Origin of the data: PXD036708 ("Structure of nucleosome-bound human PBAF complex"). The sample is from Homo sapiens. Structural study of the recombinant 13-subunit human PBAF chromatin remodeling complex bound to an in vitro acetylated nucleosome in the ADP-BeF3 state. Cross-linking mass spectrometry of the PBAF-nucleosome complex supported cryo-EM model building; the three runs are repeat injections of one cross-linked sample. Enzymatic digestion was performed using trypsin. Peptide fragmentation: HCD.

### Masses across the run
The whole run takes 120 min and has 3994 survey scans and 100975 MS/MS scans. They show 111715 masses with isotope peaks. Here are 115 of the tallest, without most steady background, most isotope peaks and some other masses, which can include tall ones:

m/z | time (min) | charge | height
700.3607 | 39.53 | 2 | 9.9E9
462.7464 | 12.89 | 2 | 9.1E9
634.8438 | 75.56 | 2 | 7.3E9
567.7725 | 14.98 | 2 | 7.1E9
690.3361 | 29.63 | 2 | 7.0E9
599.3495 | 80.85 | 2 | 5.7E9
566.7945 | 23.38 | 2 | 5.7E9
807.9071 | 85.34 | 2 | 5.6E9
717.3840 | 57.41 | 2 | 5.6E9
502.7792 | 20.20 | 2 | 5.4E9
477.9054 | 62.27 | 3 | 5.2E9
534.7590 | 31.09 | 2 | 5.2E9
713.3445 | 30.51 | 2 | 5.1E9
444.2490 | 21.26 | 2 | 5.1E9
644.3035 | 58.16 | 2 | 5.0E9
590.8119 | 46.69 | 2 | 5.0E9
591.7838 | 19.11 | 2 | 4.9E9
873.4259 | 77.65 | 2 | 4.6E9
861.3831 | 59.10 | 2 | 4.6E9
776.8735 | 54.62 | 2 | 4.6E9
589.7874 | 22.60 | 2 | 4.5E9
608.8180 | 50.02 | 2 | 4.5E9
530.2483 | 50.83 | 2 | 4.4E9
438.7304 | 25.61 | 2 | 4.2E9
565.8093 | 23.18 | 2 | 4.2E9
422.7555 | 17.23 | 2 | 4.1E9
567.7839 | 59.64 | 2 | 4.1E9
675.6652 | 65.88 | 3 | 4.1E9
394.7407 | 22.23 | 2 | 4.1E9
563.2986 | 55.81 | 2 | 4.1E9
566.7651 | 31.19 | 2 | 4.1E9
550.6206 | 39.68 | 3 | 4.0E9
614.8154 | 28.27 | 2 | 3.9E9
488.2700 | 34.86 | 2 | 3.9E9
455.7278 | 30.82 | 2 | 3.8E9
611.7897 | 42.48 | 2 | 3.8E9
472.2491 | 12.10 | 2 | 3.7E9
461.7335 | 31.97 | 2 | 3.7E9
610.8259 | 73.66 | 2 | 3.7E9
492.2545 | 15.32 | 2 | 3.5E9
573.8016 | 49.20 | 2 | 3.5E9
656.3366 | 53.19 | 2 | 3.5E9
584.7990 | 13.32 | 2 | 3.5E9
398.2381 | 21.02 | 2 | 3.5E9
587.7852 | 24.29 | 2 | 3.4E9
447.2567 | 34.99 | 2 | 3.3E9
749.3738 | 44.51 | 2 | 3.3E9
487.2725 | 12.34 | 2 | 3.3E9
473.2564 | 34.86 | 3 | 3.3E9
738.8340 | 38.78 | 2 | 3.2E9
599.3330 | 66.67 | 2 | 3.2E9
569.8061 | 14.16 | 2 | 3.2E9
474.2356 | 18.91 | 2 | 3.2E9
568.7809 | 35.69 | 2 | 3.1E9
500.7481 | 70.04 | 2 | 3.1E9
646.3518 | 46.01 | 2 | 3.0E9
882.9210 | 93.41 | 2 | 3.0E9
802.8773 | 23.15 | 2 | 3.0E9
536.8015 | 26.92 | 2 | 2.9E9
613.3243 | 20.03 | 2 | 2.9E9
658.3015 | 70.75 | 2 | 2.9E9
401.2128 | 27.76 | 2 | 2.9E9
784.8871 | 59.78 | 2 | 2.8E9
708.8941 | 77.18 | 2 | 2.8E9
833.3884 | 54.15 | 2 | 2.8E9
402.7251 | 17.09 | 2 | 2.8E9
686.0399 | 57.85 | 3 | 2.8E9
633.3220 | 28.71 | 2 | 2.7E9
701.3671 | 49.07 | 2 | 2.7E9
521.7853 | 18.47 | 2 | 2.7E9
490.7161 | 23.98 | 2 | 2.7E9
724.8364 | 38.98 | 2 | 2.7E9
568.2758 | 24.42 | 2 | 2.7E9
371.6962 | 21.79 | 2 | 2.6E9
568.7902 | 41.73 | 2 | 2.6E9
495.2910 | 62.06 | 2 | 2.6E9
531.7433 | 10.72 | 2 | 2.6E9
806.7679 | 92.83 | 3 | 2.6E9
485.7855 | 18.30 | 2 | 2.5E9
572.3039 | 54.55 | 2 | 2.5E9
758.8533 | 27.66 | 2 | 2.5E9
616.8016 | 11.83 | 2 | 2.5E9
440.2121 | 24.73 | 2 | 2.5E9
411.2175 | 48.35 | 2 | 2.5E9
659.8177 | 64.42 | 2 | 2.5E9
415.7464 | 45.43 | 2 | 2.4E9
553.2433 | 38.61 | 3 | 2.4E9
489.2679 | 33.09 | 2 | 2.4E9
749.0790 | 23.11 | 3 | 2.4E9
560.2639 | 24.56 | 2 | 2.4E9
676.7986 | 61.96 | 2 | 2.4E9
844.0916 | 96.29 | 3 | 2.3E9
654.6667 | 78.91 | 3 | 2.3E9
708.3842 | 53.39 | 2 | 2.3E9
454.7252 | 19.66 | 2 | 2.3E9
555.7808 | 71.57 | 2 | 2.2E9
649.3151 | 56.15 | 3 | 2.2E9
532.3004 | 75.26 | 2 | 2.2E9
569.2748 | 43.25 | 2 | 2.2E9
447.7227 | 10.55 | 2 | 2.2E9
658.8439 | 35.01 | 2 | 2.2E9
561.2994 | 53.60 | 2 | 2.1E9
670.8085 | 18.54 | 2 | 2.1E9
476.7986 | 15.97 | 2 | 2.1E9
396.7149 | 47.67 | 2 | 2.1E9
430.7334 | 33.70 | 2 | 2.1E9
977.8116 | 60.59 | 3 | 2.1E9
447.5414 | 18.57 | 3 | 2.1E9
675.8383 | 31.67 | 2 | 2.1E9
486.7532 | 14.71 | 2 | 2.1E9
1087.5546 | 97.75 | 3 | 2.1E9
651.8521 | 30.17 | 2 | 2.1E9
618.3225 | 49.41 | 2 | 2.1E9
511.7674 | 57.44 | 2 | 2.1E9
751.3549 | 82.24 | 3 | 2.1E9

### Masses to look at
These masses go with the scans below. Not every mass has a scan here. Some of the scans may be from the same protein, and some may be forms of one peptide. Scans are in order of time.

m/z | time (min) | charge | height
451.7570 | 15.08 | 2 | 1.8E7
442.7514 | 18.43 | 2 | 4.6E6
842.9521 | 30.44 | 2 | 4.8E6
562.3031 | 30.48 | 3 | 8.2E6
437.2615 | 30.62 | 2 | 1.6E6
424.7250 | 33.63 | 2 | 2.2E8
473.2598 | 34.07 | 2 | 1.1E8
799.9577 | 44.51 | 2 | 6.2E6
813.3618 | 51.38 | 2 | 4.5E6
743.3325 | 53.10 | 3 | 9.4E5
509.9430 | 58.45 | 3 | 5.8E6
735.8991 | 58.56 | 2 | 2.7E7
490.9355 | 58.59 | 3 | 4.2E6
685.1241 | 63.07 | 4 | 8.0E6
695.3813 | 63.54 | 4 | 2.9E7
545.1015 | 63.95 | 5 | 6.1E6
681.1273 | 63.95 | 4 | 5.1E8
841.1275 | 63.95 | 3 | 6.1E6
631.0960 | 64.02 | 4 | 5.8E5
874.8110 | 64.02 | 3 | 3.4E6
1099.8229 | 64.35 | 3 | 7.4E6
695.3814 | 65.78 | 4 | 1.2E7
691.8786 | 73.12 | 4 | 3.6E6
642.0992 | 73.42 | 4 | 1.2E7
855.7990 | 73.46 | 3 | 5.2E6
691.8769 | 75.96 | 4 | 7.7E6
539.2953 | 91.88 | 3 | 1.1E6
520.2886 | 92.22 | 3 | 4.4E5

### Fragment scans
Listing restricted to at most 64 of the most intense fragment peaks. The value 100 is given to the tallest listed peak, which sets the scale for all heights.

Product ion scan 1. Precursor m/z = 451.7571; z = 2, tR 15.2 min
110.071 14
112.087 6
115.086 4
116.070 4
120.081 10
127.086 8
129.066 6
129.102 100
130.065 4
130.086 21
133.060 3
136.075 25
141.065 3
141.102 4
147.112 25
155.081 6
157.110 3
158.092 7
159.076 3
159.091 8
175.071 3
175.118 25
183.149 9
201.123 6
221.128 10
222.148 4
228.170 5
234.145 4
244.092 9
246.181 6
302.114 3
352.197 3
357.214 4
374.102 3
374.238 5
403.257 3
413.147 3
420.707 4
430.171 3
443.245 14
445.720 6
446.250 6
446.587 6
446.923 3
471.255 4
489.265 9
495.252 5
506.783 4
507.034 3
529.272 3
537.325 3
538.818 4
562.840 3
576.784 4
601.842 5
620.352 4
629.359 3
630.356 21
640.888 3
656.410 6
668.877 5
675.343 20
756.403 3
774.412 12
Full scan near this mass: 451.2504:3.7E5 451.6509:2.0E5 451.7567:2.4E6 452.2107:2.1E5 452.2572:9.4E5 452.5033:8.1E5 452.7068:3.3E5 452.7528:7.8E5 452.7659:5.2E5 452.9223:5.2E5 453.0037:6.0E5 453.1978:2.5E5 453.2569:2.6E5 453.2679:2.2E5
Fragment assignments: y1-H2O (129.10), y1-NH3 (130.09), y1 (147.11), immonium W (159.09), b2 (228.17), y2 (246.18), y3-NH3 (357.21), y3 (374.24), WDQ internal (430.17), precursor-NH3++ (443.25), y4-H2O (471.26), y4 (489.27), b4 (529.27), y5 (675.34), b6 (756.40), y6 (774.41)
Assignment: KVWDQVK (prob. 99%)

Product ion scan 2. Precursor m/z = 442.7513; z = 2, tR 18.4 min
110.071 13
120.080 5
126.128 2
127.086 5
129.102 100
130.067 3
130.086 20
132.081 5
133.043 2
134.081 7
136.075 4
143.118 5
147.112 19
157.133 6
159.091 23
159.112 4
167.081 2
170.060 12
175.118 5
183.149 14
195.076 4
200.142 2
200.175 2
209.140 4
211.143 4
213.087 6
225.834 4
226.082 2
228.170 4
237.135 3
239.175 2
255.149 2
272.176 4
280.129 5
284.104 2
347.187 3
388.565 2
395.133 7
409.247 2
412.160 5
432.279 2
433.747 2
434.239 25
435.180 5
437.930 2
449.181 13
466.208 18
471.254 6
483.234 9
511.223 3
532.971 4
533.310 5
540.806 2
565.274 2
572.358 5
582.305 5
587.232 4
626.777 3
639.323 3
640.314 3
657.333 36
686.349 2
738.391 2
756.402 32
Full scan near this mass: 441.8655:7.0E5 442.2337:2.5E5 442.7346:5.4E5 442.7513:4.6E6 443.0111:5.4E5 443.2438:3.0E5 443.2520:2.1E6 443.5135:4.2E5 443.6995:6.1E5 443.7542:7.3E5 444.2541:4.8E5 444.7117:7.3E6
Compared with scan 1, the neutral mass is about 18.01 Da lighter. Shared peaks include that scan's b2 and y1. Shifted by that mass: that scan's b6 to 738.39, y4 to 471.25, y5 to 657.33, y6 to 756.40.
Fragment assignments: y1-H2O (129.10), y1-NH3 (130.09), y1 (147.11), immonium W (159.09), a2 (200.18), b2-NH3 (211.14), b2 (228.17), WD(-h2o)Q internal (412.16), precursor-H2O++ (433.75), precursor-NH3++ (434.24), y4 (471.25), b5 (639.32), y5 (657.33), b6 (738.39), y6 (756.40)
Assignment: KVWD(-h2o)QVK (prob. 85%)

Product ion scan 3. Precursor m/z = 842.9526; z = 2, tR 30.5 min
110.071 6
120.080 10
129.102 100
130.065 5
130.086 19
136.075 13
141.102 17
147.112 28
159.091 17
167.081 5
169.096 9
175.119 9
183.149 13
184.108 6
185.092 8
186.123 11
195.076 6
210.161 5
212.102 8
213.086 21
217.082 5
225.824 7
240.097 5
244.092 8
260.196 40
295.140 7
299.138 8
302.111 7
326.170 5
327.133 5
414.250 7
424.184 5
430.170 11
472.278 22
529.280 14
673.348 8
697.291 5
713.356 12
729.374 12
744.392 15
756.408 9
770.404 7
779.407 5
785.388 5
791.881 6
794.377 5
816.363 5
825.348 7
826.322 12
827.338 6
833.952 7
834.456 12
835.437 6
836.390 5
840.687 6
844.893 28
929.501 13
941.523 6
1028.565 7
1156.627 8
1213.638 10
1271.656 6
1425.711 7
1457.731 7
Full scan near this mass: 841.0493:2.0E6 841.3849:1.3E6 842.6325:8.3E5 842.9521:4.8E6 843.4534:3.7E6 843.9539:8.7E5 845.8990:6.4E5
Against scan 1, this peptide measures about 782.39 Da heavier. Shared peaks include that scan's b4, b6 and y1. Moved by the same mass: that scan's y2 to 1028.57 (y9 here), y3 to 1156.63 (y10 here), y4 to 1271.66 (y11 here), y5 to 1457.73 (y12 here).
Fragment assignments: y1-H2O (129.10), y1-NH3 (130.09), y1 (147.11), immonium W (159.09), NP-CO internal (184.11), PD-CO internal (185.09), b2-H2O (210.16), NP internal (212.10), PD internal (213.09), DQ internal (244.09), y2 (260.20), WD internal (302.11), PDL internal (326.17), b3 (414.25), WDQ internal (430.17), y4 (472.28), b4 (529.28), y6 (673.35), b12++ (713.36), y12++ (729.37), y7 (744.39), b6 (756.41), y13-NH3++ (770.40), precursor-H2O++ (833.95), precursor-NH3++ (834.46), y8 (929.50), b7 (941.52), y9 (1028.57), y10 (1156.63), b10 (1213.64), y11 (1271.66), b12 (1425.71), y12 (1457.73)
Assignment: KVWDQVK(cam)ASNPDLK (prob. 90%)

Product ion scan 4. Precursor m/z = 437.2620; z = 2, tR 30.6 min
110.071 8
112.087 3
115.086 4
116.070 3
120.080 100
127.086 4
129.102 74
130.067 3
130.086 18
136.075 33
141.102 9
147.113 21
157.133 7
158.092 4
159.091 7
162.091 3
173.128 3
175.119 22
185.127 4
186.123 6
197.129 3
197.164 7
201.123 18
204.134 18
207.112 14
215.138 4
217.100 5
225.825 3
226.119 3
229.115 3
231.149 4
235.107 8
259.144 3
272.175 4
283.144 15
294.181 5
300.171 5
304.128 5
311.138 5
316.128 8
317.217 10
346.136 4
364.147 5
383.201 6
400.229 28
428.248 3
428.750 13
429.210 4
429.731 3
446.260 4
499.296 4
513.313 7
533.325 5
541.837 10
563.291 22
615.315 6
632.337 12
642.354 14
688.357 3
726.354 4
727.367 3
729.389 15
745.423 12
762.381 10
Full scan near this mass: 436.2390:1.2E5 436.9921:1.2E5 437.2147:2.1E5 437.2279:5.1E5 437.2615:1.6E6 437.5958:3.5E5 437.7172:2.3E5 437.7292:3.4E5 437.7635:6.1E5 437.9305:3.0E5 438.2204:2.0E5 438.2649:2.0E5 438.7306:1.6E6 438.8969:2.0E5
Fragment assignments: y1-H2O (129.10), y1-NH3 (130.09), y1 (147.11), immonium W (159.09), y2-H2O (186.12), y2 (204.13), y3 (317.22), y4-H2O (428.25), precursor-NH3++ (428.75), y4 (446.26), y5-NH3 (615.32), y5 (632.34), y6 (745.42)
Assignment: KLWEIGK (prob. 99%)

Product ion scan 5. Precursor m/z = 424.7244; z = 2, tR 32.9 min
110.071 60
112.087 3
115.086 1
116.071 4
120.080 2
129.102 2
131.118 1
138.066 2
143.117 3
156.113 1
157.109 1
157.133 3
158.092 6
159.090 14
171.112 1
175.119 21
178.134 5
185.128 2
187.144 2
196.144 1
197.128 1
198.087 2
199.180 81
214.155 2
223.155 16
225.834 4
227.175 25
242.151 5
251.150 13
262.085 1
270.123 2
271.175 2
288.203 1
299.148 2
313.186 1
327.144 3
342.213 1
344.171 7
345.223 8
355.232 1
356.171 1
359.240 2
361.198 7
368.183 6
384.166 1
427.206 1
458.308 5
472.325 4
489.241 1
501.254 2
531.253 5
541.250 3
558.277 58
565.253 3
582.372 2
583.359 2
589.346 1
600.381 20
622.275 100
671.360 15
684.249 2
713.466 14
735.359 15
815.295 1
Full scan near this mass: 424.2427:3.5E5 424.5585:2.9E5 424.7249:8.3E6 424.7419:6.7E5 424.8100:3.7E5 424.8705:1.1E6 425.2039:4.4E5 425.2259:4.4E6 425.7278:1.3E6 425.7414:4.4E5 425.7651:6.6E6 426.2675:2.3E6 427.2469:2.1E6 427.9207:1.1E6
Fragment assignments: immonium R-NH3 (112.09), IG-CO internal (143.12), y1-H2O (157.11), y1-NH3 (158.09), immonium W (159.09), IG internal (171.11), y1 (175.12), a2 (199.18), b2 (227.18), GGM(ox) internal (262.09), y2-NH3 (344.17), y2 (361.20), y6++ (368.18), y4-CH4SO (501.25), y5-CH4SO (558.28), y4 (565.25), y5 (622.28), y6-CH4SO (671.36), y6 (735.36)
Assignment: IIGGM(ox)WR (prob. 99%)

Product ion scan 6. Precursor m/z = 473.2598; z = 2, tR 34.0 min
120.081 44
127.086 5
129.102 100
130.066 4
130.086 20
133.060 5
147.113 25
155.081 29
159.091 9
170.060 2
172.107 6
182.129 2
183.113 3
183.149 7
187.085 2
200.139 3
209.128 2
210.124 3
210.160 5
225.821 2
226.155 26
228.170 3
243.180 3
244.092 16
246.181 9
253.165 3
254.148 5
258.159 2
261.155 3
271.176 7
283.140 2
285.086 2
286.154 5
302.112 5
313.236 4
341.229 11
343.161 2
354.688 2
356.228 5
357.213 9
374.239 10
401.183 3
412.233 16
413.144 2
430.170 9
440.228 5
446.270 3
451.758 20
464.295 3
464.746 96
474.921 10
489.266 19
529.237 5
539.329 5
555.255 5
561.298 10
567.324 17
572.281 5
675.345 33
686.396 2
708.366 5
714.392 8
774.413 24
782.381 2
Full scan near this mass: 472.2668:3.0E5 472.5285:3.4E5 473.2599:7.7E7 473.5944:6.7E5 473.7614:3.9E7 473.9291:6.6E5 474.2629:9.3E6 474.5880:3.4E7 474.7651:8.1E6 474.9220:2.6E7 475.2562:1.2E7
Relative to scan 1, this peptide measures about 43.01 Da heavier. The peaks in common include that scan's y1, y2, y3, y4, y5 and y6. Shifted by that mass: that scan's b2 to 271.18, b4 to 572.28.
Fragment assignments: y1-H2O (129.10), y1-NH3 (130.09), y1 (147.11), immonium W (159.09), b1 (172.11), y2-H2O (228.17), a2 (243.18), DQ internal (244.09), y2 (246.18), b2-H2O (253.17), b2-NH3 (254.15), VW-CO internal (258.16), b2 (271.18), VW internal (286.15), WD internal (302.11), DQV internal (343.16), y3-H2O (356.23), y3-NH3 (357.21), y3 (374.24), VWD internal (401.18), WDQ internal (430.17), b3-NH3 (440.23), precursor-NH3++ (464.75), y4 (489.27), VWDQ internal (529.24), b4-NH3 (555.26), b4 (572.28), y5 (675.35), y6 (774.41), b6-NH3 (782.38)
Assignment: (carb)-KVWDQVK (prob. 90%)

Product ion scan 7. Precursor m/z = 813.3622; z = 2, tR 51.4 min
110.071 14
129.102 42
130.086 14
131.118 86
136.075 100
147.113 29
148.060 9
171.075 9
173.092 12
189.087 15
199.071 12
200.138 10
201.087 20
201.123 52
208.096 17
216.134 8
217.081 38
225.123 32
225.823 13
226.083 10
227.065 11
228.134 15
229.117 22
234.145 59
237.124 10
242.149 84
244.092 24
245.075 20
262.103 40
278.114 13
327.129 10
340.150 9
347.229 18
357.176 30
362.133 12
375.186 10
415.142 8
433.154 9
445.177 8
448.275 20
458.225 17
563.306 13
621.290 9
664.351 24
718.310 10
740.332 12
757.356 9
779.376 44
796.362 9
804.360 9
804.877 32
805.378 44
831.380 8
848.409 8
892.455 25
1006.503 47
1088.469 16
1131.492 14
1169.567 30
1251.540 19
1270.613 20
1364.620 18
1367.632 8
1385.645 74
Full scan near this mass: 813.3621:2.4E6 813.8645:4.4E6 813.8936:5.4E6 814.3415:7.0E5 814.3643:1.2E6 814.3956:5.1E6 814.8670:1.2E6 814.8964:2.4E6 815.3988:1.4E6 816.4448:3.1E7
Fragment assignments: immonium Y (136.08), y1 (148.06), a2 (201.12), b2 (229.12), y2-H2O (244.09), y2-NH3 (245.08), y2 (262.10), y3-H2O (357.18), y3 (375.19), precursor-H2O++ (804.36), b7 (831.38), b9 (1088.47), b10 (1251.54), b11 (1364.62)
Assignment: DLTDEEKQEYLNE (prob. 99%)

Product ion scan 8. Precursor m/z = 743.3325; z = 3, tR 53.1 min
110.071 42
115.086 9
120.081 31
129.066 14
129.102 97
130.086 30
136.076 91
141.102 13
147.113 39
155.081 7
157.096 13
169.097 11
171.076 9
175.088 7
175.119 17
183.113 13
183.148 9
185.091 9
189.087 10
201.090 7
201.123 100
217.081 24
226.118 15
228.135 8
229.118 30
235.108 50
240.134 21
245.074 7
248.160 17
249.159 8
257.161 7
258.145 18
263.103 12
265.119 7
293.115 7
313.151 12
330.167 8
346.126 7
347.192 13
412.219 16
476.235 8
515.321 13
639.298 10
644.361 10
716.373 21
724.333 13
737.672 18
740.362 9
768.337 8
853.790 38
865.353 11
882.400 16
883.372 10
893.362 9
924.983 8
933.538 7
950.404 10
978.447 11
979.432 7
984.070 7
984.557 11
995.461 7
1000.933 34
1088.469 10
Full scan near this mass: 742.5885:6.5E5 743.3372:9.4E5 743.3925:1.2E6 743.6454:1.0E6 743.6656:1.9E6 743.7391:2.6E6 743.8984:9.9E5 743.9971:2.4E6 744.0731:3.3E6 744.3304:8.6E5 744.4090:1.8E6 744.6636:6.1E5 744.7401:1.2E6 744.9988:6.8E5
Fragment assignments: y1-H2O (129.10), y1-NH3 (130.09), immonium Y (136.08), y1 (147.11), a2 (201.12), b2 (229.12), y2-H2O (258.15), b3 (330.17), y3 (347.19), y4 (476.24), y5 (639.30), y6 (768.34), y7-NH3 (865.35), y8-NH3 (978.45), y8 (995.46)
Assignment: DLTD(-h2o)EEKQEYLNEYEAEK (prob. 25%); else DLTDEE(-h2o)KQEYLNEYEAEK (prob. 15%); else DLTDEEKQE(-h2o)YLNEYEAEK (prob. 15%); else DLTDE(-h2o)EKQEYLNEYEAEK (prob. 15%)
The site of the modification is ambiguous.

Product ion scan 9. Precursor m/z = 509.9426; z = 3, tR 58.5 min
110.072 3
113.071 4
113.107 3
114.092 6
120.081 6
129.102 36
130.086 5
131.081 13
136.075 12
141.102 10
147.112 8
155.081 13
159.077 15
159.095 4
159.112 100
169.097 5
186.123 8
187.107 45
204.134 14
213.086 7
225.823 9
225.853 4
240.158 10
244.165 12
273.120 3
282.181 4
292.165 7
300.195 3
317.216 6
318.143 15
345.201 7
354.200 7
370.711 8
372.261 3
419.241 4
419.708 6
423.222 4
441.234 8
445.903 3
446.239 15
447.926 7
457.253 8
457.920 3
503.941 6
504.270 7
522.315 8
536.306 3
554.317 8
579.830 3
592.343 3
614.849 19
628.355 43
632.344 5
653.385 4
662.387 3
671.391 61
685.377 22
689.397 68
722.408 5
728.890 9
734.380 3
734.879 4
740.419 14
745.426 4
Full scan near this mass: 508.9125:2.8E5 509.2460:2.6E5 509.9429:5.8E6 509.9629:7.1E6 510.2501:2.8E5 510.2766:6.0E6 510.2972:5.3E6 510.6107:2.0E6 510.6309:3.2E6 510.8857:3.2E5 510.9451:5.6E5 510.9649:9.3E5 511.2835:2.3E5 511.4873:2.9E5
Compared with scan 4, the neutral mass is about 654.30 Da heavier. The peaks in common include that scan's y1, y2, y3, y5 and y6.
Fragment assignments: y1-H2O (129.10), y1-NH3 (130.09), a2 (131.08), y1 (147.11), b2 (159.08), y3++ (159.11), y2-H2O (186.12), y2-NH3 (187.11), y2 (204.13), PD internal (213.09), b3 (273.12), y3-NH3 (300.20), y3 (317.22), y10+++ (419.24), y7-NH3++ (457.25), precursor-H2O+++ (503.94), precursor-NH3+++ (504.27), y8++ (522.32), y9++ (579.83), y10++ (628.36), y5 (632.34), y11++ (685.38), y12++ (728.89), y6 (745.43)
Assignment: ASNPDLK(cam)LWEIGK (prob. 70%)

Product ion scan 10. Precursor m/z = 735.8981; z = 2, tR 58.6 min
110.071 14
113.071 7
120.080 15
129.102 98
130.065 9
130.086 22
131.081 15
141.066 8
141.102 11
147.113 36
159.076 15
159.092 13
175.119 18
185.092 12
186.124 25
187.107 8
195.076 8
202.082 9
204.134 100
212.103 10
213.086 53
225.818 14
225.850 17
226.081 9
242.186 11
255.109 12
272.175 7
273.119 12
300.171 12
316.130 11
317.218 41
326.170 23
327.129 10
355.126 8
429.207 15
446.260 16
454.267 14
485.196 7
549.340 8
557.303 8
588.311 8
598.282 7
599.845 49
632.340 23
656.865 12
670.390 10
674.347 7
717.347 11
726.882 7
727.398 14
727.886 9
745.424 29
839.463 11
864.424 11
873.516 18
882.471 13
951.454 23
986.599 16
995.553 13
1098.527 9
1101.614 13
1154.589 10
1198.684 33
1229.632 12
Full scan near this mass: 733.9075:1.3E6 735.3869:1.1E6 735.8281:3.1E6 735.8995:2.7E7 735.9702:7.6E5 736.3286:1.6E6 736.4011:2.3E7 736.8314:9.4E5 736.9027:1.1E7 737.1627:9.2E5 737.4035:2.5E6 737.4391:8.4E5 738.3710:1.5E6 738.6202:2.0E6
Against scan 4, this peptide measures about 597.27 Da heavier. Recurring here: scan 4's y1, y2, y3, y4, y5 and y6.
Fragment assignments: y1-H2O (129.10), y1-NH3 (130.09), a2 (131.08), b2-H2O (141.07), y1 (147.11), b2 (159.08), immonium W (159.09), PD-CO internal (185.09), y2-H2O (186.12), y2-NH3 (187.11), SN internal (202.08), y2 (204.13), NP internal (212.10), PD internal (213.09), LK internal (242.19), b3-H2O (255.11), LW-CO internal (272.18), b3 (273.12), LW internal (300.17), WE internal (316.13), y3 (317.22), PDL internal (326.17), NPD internal (327.13), y4 (446.26), PDLK internal (454.27), b5 (485.20), b6 (598.28), y10++ (599.85), y5 (632.34), y11++ (656.87), y6 (745.42), b8 (839.46), y7 (873.52), y8 (986.60), b10 (1154.59), y10 (1198.68)
Assignment: ASNPDLKLWEIGK (prob. 99%)

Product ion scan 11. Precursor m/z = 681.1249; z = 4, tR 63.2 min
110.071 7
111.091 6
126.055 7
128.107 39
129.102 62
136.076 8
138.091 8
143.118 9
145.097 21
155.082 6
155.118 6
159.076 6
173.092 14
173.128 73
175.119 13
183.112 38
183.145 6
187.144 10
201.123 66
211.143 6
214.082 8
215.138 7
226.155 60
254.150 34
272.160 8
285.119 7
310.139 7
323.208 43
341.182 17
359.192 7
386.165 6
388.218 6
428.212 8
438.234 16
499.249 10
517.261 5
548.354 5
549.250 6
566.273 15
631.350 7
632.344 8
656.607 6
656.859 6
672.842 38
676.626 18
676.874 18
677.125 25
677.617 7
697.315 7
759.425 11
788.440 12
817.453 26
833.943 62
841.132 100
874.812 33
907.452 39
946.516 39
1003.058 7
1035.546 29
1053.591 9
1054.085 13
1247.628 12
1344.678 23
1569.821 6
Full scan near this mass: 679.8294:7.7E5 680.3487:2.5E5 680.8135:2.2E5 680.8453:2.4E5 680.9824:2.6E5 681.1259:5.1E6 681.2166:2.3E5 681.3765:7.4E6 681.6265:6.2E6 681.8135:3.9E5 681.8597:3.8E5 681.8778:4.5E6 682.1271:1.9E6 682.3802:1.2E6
Fragment assignments: immonium Y (136.08), TA-CO internal (145.10), TA-H2O internal (155.08), AS internal (159.08), TA internal (173.09), a2 (173.13), y1 (175.12), b2-H2O (183.11), IT-CO internal (187.14), b2 (201.12), IP internal (211.14), IT internal (215.14), PK internal (226.16), b3-H2O (254.15), b3 (272.16), PPD internal (310.14), PKP internal (323.21), b4-H2O (341.18), b4 (359.19), b5-H2O (428.21), KPPD internal (438.23), PKPPK internal (548.35), y4-NH3 (549.25), y4 (566.27), y16+++ (631.35), PPKPPD internal (632.34), y11++ (672.84), precursor-H2O++++ (676.63), precursor-NH3++++ (676.87), precursor-NH3++++ 13C (677.13), y5 (697.32), y20+++ (759.43), y21+++ (788.44), y22+++ (817.45), y14++ (833.94), y23+++ (841.13), y24+++ (874.81), y7 (907.45), y16++ (946.52), y17++ (1003.06), y8 (1035.55), y18++ (1053.59), y18++ 13C (1054.09), y10 (1247.63), y11 (1344.68), y13 (1569.82)
Assignment: VTASSGITIPKPPKPPDKPLMPYMR (prob. 99%)

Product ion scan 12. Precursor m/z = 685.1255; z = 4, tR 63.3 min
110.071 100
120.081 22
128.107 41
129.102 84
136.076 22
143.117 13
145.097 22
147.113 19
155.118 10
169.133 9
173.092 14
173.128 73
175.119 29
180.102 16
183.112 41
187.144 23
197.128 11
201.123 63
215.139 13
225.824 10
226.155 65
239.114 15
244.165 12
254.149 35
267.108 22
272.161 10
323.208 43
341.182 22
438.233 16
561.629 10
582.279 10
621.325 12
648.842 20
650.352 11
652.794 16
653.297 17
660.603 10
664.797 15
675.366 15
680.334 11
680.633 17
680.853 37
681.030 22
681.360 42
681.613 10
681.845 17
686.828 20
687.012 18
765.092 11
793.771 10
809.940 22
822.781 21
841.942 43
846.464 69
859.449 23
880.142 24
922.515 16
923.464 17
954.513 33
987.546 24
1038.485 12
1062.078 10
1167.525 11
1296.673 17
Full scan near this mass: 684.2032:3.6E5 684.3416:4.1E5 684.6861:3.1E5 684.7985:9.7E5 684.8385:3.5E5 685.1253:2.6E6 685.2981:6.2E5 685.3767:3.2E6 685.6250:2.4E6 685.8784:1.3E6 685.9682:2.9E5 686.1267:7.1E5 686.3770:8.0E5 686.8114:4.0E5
Compared with scan 11, the neutral mass is about 16.00 Da heavier. Recurring here: that scan's b2, b3 and y1. Moved by the same mass, divided by the ion's charge: scan 11's y4 to 582.28, y7 to 923.46, y11++ to 680.85, y14++ to 841.94, y16++ to 954.51.
Fragment assignments: immonium Y (136.08), a2 (173.13), y1 (175.12), b2-H2O (183.11), b2 (201.12), a3 (244.17), b3-H2O (254.15), b3 (272.16), PKP internal (323.21), b4-H2O (341.18), KPPD internal (438.23), y14+++ (561.63), y4 (582.28), y11-CH4SO++ (648.84), precursor-H2O++++ (680.63), y11++ (680.85), y11++ 13C (681.36), y21+++ (793.77), y14-CH4SO++ (809.94), y22+++ (822.78), y14++ (841.94), y23+++ (846.46), y7-CH4SO (859.45), y24+++ (880.14), y16-CH4SO++ (922.52), y7 (923.46), y16++ (954.51), y8-CH4SO (987.55), y11-CH4SO (1296.67)
Assignment: VTASSGITIPKPPKPPDKPLMPYM(ox)R (prob. 70%); else VTASSGITIPKPPKPPDKPLM(ox)PYMR (prob. 15%)
The site of the modification is ambiguous.

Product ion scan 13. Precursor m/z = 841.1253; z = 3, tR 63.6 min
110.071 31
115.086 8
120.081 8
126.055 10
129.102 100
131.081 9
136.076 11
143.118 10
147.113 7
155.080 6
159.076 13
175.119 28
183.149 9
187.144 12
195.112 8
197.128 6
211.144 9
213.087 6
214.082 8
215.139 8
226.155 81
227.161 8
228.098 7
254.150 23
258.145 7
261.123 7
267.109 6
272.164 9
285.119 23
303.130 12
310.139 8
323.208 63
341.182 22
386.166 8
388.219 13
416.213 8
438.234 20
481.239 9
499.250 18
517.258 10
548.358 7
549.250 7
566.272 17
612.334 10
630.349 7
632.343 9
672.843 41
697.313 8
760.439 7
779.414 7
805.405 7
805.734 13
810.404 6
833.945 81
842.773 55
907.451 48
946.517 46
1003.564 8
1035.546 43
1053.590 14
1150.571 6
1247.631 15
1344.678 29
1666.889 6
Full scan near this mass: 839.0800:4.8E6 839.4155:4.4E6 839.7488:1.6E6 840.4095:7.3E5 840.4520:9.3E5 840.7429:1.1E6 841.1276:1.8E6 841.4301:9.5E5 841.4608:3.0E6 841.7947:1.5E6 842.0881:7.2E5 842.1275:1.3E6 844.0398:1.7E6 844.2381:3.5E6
Compared with scan 11, the neutral mass is about 200.12 Da lighter. The two peak together, so the shorter may have broken off the longer in the ion source. Recurring here: scan 11's y7, y8, y10, y11, y11++, y14++, y16++ and y18++. Moved by the same mass: scan 11's b4 to 159.08 (b2 here).
Fragment assignments: a2 (131.08), immonium Y (136.08), b2 (159.08), y1 (175.12), IP-CO internal (183.15), IT-CO internal (187.14), PP internal (195.11), IT-H2O internal (197.13), IP internal (211.14), PD internal (213.09), IT internal (215.14), PK internal (226.16), b3-H2O (228.10), SGI internal (258.15), PY internal (261.12), b4-H2O (285.12), b4 (303.13), PPD internal (310.14), PKP internal (323.21), PDK internal (341.18), a5 (388.22), b5 (416.21), KPPD internal (438.23), b6-H2O (499.25), b6 (517.26), PKPPK internal (548.36), y4-NH3 (549.25), y4 (566.27), b7-H2O (612.33), b7 (630.35), PPKPPD internal (632.34), y11++ (672.84), y5 (697.31), y6 (810.40), y14++ (833.95), y7 (907.45), y16++ (946.52), y8 (1035.55), y18++ (1053.59), y9 (1150.57), y10 (1247.63), y11 (1344.68), y14 (1666.89)
Assignment: ASSGITIPKPPKPPDKPLMPYMR (prob. 99%)

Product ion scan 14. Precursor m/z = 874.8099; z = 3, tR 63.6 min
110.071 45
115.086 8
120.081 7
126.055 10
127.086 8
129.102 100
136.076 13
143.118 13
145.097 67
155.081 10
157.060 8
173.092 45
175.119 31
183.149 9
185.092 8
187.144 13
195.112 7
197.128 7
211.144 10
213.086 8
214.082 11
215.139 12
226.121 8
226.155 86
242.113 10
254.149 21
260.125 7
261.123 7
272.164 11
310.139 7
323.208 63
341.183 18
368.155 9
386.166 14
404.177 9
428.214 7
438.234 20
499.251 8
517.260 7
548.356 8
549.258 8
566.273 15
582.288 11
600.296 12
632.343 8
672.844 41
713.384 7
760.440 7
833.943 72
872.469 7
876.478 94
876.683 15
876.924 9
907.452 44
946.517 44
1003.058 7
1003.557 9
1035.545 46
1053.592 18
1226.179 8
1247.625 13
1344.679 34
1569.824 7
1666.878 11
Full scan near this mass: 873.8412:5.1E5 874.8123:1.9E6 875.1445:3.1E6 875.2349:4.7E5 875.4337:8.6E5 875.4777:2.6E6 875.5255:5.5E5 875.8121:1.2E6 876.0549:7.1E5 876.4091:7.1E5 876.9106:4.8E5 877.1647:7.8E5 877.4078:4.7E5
Against scan 11, the neutral mass is about 99.06 Da lighter. Shared peaks include scan 11's y8, y10, y11, y11++, y13, y14++, y16++ and y17++. Shifted by that mass: scan 11's b3 to 173.09 (b2 here), b4 to 260.13 (b3 here).
Fragment assignments: immonium Y (136.08), a2 (145.10), b2-H2O (155.08), b2 (173.09), y1 (175.12), IP-CO internal (183.15), PD-CO internal (185.09), IT-CO internal (187.14), PP internal (195.11), IT-H2O internal (197.13), IP internal (211.14), PD internal (213.09), IT internal (215.14), PK internal (226.16), b3-H2O (242.11), b3 (260.13), PY internal (261.12), PPD internal (310.14), PKP internal (323.21), PDK internal (341.18), b5-H2O (386.17), b5 (404.18), KPPD internal (438.23), b6-H2O (499.25), b6 (517.26), PKPPK internal (548.36), y4 (566.27), b7-H2O (600.30), PPKPPD internal (632.34), y11++ (672.84), b8-H2O (713.38), y14++ (833.94), y7 (907.45), y16++ (946.52), y17++ (1003.06), y17++ 13C (1003.56), y8 (1035.55), b11 (1053.59), y10 (1247.63), y11 (1344.68), y13 (1569.82), y14 (1666.88)
Assignment: TASSGITIPKPPKPPDKPLMPYMR (prob. 99%)

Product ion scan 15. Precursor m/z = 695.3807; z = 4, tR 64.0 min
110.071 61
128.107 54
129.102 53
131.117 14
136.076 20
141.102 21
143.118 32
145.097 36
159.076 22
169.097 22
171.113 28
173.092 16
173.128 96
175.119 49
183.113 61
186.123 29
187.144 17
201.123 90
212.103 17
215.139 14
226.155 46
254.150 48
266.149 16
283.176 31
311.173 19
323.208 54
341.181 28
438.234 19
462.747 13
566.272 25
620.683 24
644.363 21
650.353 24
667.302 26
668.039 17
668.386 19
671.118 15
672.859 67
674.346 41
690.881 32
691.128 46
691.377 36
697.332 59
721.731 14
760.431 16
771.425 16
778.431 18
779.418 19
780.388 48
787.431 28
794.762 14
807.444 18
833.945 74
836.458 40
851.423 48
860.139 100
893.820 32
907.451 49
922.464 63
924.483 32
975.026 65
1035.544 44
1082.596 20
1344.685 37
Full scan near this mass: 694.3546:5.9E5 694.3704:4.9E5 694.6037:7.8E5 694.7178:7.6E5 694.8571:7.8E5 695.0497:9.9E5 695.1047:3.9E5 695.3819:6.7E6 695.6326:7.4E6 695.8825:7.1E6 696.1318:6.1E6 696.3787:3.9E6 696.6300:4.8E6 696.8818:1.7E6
Compared with scan 11, this peptide measures about 57.02 Da heavier. Recurring here: that scan's b2, y1, y4, y7, y8, y11 and y14++. Moved by the same mass, divided by the ion's charge: that scan's y16++ to 975.03, y16+++ to 650.35, y20+++ to 778.43, y21+++ to 807.44, y22+++ to 836.46.
Fragment assignments: immonium Y (136.08), GI-CO internal (143.12), TA-CO internal (145.10), AS internal (159.08), GI internal (171.11), TA internal (173.09), a2 (173.13), y1 (175.12), b2-H2O (183.11), IT-CO internal (187.14), b2 (201.12), IT internal (215.14), PK internal (226.16), b3-H2O (254.15), PK(cam) internal (283.18), PPK internal (323.21), b4-H2O (341.18), KPPD internal (438.23), y4 (566.27), y16+++ (650.35), precursor-H2O++++ (690.88), precursor-NH3++++ (691.13), precursor-NH3++++ 13C (691.38), y18+++ (721.73), y20+++ (778.43), y21+++ (807.44), y14++ (833.95), y22+++ (836.46), y23+++ (860.14), y24+++ (893.82), y7 (907.45), y16++ (975.03), y8 (1035.54), y11 (1344.69)
Assignment: VTASSGITIPK(cam)PPKPPDKPLMPYMR (prob. 70%)

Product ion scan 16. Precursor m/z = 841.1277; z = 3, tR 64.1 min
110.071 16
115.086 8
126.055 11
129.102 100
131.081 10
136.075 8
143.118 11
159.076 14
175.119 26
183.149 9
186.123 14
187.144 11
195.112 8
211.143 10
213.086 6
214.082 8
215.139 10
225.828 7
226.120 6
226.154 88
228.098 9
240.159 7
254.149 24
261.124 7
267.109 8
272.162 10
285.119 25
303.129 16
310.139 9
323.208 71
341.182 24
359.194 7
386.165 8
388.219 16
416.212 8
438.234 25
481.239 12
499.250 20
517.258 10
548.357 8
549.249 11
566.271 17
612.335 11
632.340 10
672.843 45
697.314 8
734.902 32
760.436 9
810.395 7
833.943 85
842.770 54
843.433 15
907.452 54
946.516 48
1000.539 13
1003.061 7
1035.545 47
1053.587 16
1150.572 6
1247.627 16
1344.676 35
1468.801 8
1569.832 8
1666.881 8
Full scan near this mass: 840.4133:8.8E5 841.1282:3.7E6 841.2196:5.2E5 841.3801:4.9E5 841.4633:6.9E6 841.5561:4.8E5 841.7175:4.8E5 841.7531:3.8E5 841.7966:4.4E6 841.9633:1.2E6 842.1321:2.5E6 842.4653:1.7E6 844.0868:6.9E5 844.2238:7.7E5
The same precursor as scan 13. Shared peaks include scan 13's y9, y10, y11, y11++, y14, y14++, y16++ and y18++.
Fragment assignments: a2 (131.08), immonium Y (136.08), b2 (159.08), y1 (175.12), IP-CO internal (183.15), IT-CO internal (187.14), PP internal (195.11), IP internal (211.14), PD internal (213.09), IT internal (215.14), PK internal (226.15), b3-H2O (228.10), GIT-H2O internal (254.15), PY internal (261.12), GIT internal (272.16), b4-H2O (285.12), b4 (303.13), PPD internal (310.14), PKP internal (323.21), PDK internal (341.18), SGIT internal (359.19), a5 (388.22), b5 (416.21), KPPD internal (438.23), b6-H2O (499.25), b6 (517.26), PKPPK internal (548.36), y4-NH3 (549.25), y4 (566.27), b7-H2O (612.34), PPKPPD internal (632.34), y11++ (672.84), y5 (697.31), y6 (810.40), y14++ (833.94), y7 (907.45), y16++ (946.52), y17++ (1003.06), y8 (1035.55), y18++ (1053.59), y9 (1150.57), y10 (1247.63), y11 (1344.68), b15-H2O (1468.80), y13 (1569.83), y14 (1666.88)
Assignment: ASSGITIPKPPKPPDKPLMPYMR (prob. 99%)

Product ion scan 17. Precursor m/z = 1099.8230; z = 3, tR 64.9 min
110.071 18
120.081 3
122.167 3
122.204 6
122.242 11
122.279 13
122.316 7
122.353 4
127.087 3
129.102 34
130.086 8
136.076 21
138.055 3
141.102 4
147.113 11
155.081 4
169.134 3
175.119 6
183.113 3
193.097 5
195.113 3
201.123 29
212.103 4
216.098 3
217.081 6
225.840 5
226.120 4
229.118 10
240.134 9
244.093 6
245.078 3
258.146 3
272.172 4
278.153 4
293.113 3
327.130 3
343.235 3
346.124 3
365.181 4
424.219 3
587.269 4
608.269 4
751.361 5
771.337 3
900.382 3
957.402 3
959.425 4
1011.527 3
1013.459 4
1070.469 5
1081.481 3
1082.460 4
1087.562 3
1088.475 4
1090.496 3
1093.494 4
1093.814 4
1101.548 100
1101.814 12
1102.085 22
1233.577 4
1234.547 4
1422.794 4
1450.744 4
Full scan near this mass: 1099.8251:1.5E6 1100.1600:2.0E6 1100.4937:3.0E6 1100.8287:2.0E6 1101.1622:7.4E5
Fragment assignments: y1-H2O (129.10), y1-NH3 (130.09), immonium Y (136.08), y1 (147.11), a2 (201.12), b2 (229.12), y2 (278.15), TDE internal (346.12), y3 (365.18), y5 (608.27), y6 (771.34), y7 (900.38), b8 (959.43), y8 (1013.46), b9-H2O (1070.47), b9 (1088.48), precursor-H2O+++ (1093.81)
Assignment: DLTDEEKQEYLNEYEAEK(cam)IEYNESMK (prob. 25%); else DLTDEEKQEYLNEYEAE(cam)KIEYNESMK (prob. 5%)
The site of the modification is ambiguous.

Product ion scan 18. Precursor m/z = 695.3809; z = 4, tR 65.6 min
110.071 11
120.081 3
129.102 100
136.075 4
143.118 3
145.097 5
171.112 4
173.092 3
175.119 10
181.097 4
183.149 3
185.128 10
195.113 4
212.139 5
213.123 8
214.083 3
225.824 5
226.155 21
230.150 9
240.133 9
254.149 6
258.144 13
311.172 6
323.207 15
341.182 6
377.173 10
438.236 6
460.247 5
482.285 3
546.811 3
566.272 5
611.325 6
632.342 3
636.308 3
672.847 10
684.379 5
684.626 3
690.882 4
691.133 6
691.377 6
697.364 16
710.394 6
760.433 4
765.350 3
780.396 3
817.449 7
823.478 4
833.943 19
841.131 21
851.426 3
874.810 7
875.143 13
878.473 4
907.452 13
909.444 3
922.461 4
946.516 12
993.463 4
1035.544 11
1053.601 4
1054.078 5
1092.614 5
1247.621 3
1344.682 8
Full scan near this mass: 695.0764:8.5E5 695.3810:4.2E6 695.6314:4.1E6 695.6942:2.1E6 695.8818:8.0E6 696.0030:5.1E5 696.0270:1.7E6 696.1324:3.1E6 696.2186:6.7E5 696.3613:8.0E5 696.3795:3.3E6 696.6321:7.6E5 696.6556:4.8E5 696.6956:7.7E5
Against scan 11, this peptide measures about 57.02 Da heavier. Shared peaks include that scan's y10, y11, y11++, y14++, y16++, y22+++, y23+++ and y24+++. Moved by the same mass: scan 11's b2 to 258.14.
Fragment assignments: a1 (129.10), immonium Y (136.08), GI-CO internal (143.12), TA-CO internal (145.10), GI internal (171.11), TA internal (173.09), y1 (175.12), PP internal (195.11), PK internal (226.16), a2 (230.15), b2-H2O (240.13), b2 (258.14), b3-H2O (311.17), PKP internal (323.21), PDK internal (341.18), KPPD internal (438.24), y4 (566.27), PPKPPD internal (632.34), y11++ (672.85), precursor-H2O++++ (690.88), precursor-NH3++++ (691.13), y22+++ (817.45), y14++ (833.94), y23+++ (841.13), y24+++ (874.81), y24+++ 13C (875.14), y7 (907.45), y16++ (946.52), y8 (1035.54), y10 (1247.62), y11 (1344.68)
Assignment: (cam)-VTASSGITIPKPPKPPDKPLMPYMR (prob. 75%)

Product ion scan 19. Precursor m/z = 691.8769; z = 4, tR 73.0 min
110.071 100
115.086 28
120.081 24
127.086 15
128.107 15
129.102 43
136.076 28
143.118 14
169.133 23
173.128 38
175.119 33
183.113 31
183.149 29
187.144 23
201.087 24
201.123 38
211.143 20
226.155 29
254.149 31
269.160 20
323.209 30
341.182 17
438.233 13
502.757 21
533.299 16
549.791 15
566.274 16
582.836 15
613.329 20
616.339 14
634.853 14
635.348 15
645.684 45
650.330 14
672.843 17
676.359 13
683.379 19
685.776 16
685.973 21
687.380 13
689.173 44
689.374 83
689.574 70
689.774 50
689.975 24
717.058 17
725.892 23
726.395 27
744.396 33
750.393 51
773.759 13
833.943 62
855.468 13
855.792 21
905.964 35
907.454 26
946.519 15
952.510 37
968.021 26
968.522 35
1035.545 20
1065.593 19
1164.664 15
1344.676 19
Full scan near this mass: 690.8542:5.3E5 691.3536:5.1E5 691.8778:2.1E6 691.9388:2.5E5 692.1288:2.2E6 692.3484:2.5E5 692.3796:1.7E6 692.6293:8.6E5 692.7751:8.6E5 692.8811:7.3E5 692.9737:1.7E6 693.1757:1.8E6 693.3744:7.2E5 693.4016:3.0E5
Compared with scan 11, the neutral mass is about 43.01 Da heavier. Recurring here: scan 11's b2, y1, y4, y7, y8, y11, y11++ and y14++. Moved by the same mass, divided by the ion's charge: that scan's y16++ to 968.02, y16+++ to 645.68, y20+++ to 773.76, y23+++ to 855.47.
Fragment assignments: immonium Y (136.08), a2 (173.13), y1 (175.12), b2-H2O (183.11), b2 (201.12), b3-H2O (254.15), PPK internal (323.21), b4-H2O (341.18), KPPD internal (438.23), y4 (566.27), y15+++ (613.33), b7 (616.34), y16+++ (645.68), y11++ (672.84), y17+++ (683.38), precursor-H2O++++ (687.38), y18+++ (717.06), y20+++ (773.76), y14++ (833.94), y23+++ (855.47), y7 (907.45), y16++ (968.02), y16++ 13C (968.52), y8 (1035.55), y11 (1344.68)
Assignment: VTASSGITIPK(carb)PPKPPDKPLMPYMR (prob. 85%)

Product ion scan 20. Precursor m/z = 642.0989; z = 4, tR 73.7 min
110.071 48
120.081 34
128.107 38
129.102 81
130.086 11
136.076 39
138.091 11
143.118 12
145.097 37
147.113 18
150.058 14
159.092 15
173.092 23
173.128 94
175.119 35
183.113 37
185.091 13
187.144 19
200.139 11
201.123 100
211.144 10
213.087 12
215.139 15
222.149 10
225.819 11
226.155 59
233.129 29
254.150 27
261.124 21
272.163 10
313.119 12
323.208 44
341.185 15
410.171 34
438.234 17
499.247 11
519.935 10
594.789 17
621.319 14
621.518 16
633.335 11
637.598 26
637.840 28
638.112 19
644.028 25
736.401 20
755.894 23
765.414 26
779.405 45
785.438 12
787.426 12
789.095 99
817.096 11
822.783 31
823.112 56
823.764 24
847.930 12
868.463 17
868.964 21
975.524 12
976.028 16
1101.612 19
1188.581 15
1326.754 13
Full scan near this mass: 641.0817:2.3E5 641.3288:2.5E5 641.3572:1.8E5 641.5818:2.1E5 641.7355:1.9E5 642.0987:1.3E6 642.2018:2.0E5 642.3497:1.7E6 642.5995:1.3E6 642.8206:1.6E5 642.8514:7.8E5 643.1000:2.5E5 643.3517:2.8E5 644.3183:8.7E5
Against scan 11, this peptide measures about 156.10 Da lighter. Recurring here: that scan's b2 and b3. Moved by the same mass, divided by the ion's charge: that scan's y4 to 410.17 (y3 here), y11 to 1188.58 (y10 here), y11++ to 594.79 (y10++ here), y14++ to 755.89 (y13++ here), y16++ to 868.46 (y15++ here).
Fragment assignments: immonium Y (136.08), TA-CO internal (145.10), y1 (150.06), TA internal (173.09), a2 (173.13), b2-H2O (183.11), PD-CO internal (185.09), IT-CO internal (187.14), b2 (201.12), IP internal (211.14), PD internal (213.09), IT internal (215.14), PK internal (226.16), PY-CO internal (233.13), b3-H2O (254.15), PY internal (261.12), b3 (272.16), y2 (313.12), PKP internal (323.21), b4-H2O (341.19), y3 (410.17), KPPD internal (438.23), y10++ (594.79), precursor-H2O++++ (637.60), precursor-NH3++++ (637.84), y20+++ (736.40), y13++ (755.89), y21+++ (765.41), y22+++ (789.10), y23+++ (822.78), y23+++ 13C (823.11), y15++ (868.46), y15++ 13C (868.96), y17++ (975.52), y17++ 13C (976.03), y10 (1188.58)
Assignment: VTASSGITIPKPPKPPDKPLMPYM (prob. 90%)

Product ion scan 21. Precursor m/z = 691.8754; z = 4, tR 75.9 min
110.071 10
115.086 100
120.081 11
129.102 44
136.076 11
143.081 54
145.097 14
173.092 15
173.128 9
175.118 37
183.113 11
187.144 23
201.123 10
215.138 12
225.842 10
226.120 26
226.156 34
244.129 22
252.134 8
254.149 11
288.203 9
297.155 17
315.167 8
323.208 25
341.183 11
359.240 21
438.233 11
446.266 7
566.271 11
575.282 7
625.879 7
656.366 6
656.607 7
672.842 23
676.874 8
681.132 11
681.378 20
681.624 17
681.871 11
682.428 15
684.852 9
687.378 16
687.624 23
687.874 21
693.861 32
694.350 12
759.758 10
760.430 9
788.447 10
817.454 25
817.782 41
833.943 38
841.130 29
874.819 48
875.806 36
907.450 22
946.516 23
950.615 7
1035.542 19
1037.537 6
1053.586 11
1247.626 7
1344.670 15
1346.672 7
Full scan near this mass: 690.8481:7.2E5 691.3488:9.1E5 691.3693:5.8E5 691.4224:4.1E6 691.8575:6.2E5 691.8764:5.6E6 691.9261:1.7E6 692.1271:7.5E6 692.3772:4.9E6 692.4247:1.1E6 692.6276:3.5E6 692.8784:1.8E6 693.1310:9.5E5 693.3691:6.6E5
The same precursor as scan 19, but 3 min later. A modification may sit on another residue here, which would move the fragments between the two sites. Shared peaks include scan 19's y1, y4, y7, y8, y11, y11++ and y14++.
Fragment assignments: a1 (115.09), immonium Y (136.08), b1 (143.08), TA-CO internal (145.10), TA internal (173.09), y1 (175.12), IT-CO internal (187.14), IT internal (215.14), b2-H2O (226.12), PK internal (226.16), b2 (244.13), b3-H2O (297.16), b3 (315.17), PKP internal (323.21), PDK internal (341.18), KPPD internal (438.23), y4 (566.27), y11++ (672.84), precursor-H2O++++ (687.38), precursor-NH3++++ (687.62), precursor-NH3++++ 13C (687.87), y21+++ (788.45), y22+++ (817.45), y22+++ 13C (817.78), y14++ (833.94), y23+++ (841.13), y24+++ (874.82), y7 (907.45), y16++ (946.52), y8 (1035.54), y18++ (1053.59), y10 (1247.63), y11 (1344.67)
Assignment: (carb)-VTASSGITIPKPPKPPDKPLMPYMR (prob. 75%)

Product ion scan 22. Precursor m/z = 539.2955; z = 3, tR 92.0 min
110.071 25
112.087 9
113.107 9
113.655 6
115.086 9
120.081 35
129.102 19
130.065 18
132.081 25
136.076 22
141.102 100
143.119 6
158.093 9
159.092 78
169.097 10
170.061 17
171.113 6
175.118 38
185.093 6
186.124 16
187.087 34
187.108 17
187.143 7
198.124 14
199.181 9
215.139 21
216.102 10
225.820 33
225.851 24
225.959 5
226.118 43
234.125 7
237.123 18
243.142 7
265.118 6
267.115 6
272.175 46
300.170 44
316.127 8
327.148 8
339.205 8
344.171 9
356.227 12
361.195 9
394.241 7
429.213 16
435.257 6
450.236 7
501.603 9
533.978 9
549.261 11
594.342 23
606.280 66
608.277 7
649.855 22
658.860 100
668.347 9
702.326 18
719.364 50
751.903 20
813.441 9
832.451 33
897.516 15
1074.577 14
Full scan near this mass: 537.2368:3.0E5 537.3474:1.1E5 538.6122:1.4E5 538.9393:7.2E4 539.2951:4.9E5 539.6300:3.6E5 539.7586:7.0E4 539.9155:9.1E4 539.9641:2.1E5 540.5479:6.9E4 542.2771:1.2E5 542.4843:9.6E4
Relative to scan 5, the neutral mass is about 767.43 Da heavier. The peaks in common include that scan's y1 and y2. Moved by the same mass, divided by the ion's charge: scan 5's y6++ to 751.90 (y12++ here).
Fragment assignments: immonium R-NH3 (112.09), IG-CO internal (143.12), y1-NH3 (158.09), immonium W (159.09), IG internal (171.11), y1 (175.12), a2 (272.18), b2 (300.17), WE internal (316.13), y2-NH3 (344.17), IGK(cam) internal (356.23), y2 (361.20), b3 (429.21), y12+++ (501.60), y4 (549.26), y10++ (594.34), y5 (606.28), y11-H2O++ (649.86), y11++ (658.86), y6 (719.36), y12++ (751.90), y7 (832.45), b7 (897.52), y9 (1074.58)
Assignment: LWEIGK(cam)IIGGMWR (prob. 75%)

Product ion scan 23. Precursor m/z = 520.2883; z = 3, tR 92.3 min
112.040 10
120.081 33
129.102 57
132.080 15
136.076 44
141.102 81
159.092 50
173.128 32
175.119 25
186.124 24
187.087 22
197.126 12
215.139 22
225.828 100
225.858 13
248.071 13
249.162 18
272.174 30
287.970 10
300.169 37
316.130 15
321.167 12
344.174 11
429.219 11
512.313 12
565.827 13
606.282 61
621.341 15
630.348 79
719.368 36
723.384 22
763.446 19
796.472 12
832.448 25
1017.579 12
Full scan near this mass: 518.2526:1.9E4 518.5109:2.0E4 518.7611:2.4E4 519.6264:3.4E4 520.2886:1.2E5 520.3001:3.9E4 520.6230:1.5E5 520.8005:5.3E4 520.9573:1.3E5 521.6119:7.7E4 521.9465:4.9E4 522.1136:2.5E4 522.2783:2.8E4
Fragment assignments: immonium W (159.09), y1 (175.12), GK internal (186.12), a2 (272.17), b2 (300.17), WE internal (316.13), y2-NH3 (344.17), b3 (429.22), y10++ (565.83), y5 (606.28), y11-H2O++ (621.34), y11++ (630.35), y6 (719.37), y12++ (723.38), y7 (832.45), y9 (1017.58)
Assignment: LWEIGKIIGGMWR (prob. 99%)

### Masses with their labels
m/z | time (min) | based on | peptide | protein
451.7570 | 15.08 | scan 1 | KVWDQVK | SMARCE1
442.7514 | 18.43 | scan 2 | KVWD(-h2o)QVK | SMARCE1
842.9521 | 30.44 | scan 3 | KVWDQVK(cam)ASNPDLK | SMARCE1
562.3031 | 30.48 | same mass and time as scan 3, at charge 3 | KVWDQVK(cam)ASNPDLK | SMARCE1
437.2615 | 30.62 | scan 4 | KLWEIGK | SMARCE1
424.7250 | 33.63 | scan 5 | IIGGM(ox)WR | SMARCE1
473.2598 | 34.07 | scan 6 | (carb)-KVWDQVK | SMARCE1
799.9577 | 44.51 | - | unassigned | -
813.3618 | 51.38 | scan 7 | DLTDEEKQEYLNE | SMARCE1
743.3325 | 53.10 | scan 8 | DLTD(-h2o)EEKQEYLNEYEAEK (only a guess) | SMARCE1, if the peptide is right
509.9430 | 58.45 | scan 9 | ASNPDLK(cam)LWEIGK (uncertain) | SMARCE1, if the peptide is right
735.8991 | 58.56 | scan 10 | ASNPDLKLWEIGK | SMARCE1
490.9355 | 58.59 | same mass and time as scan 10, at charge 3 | ASNPDLKLWEIGK | SMARCE1
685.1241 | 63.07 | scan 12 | VTASSGITIPKPPKPPDKPLMPYM(ox)R (site uncertain) | SMARCE1
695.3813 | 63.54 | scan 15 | VTASSGITIPK(cam)PPKPPDKPLMPYMR (uncertain) | SMARCE1, if the peptide is right
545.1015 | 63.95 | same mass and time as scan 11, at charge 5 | VTASSGITIPKPPKPPDKPLMPYMR | SMARCE1
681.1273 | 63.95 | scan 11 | VTASSGITIPKPPKPPDKPLMPYMR | SMARCE1
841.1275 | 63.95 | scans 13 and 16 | ASSGITIPKPPKPPDKPLMPYMR | SMARCE1
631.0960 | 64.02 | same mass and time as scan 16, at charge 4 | ASSGITIPKPPKPPDKPLMPYMR | SMARCE1
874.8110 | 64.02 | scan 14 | TASSGITIPKPPKPPDKPLMPYMR | SMARCE1
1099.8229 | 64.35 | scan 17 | DLTDEEKQEYLNEYEAEK(cam)IEYNESMK (only a guess) | SMARCE1, if the peptide is right
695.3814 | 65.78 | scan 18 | (cam)-VTASSGITIPKPPKPPDKPLMPYMR (uncertain) | SMARCE1, if the peptide is right
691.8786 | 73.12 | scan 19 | VTASSGITIPK(carb)PPKPPDKPLMPYMR | SMARCE1
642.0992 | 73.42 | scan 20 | VTASSGITIPKPPKPPDKPLMPYM | SMARCE1
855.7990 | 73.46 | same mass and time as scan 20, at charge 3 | VTASSGITIPKPPKPPDKPLMPYM | SMARCE1
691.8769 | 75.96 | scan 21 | (carb)-VTASSGITIPKPPKPPDKPLMPYMR (uncertain) | SMARCE1, if the peptide is right
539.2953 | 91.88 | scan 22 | LWEIGK(cam)IIGGMWR (uncertain) | SMARCE1, if the peptide is right
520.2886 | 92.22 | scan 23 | LWEIGKIIGGMWR | SMARCE1

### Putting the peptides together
- Scans 1, 2, 3, 4, 5, 6, 7, 10, 11, 12, 13, 14, 16, 19, 20 and 23: 11 peptides of SWI/SNF-related matrix-associated actin-dependent regulator of chromatin subfamily E member 1 (SMARCE1, Q969G3). These scans cover residues 51-75 and 79-118 of its 411 residues. Scans 8, 9, 15, 17, 18, 21 and 22 may belong here too.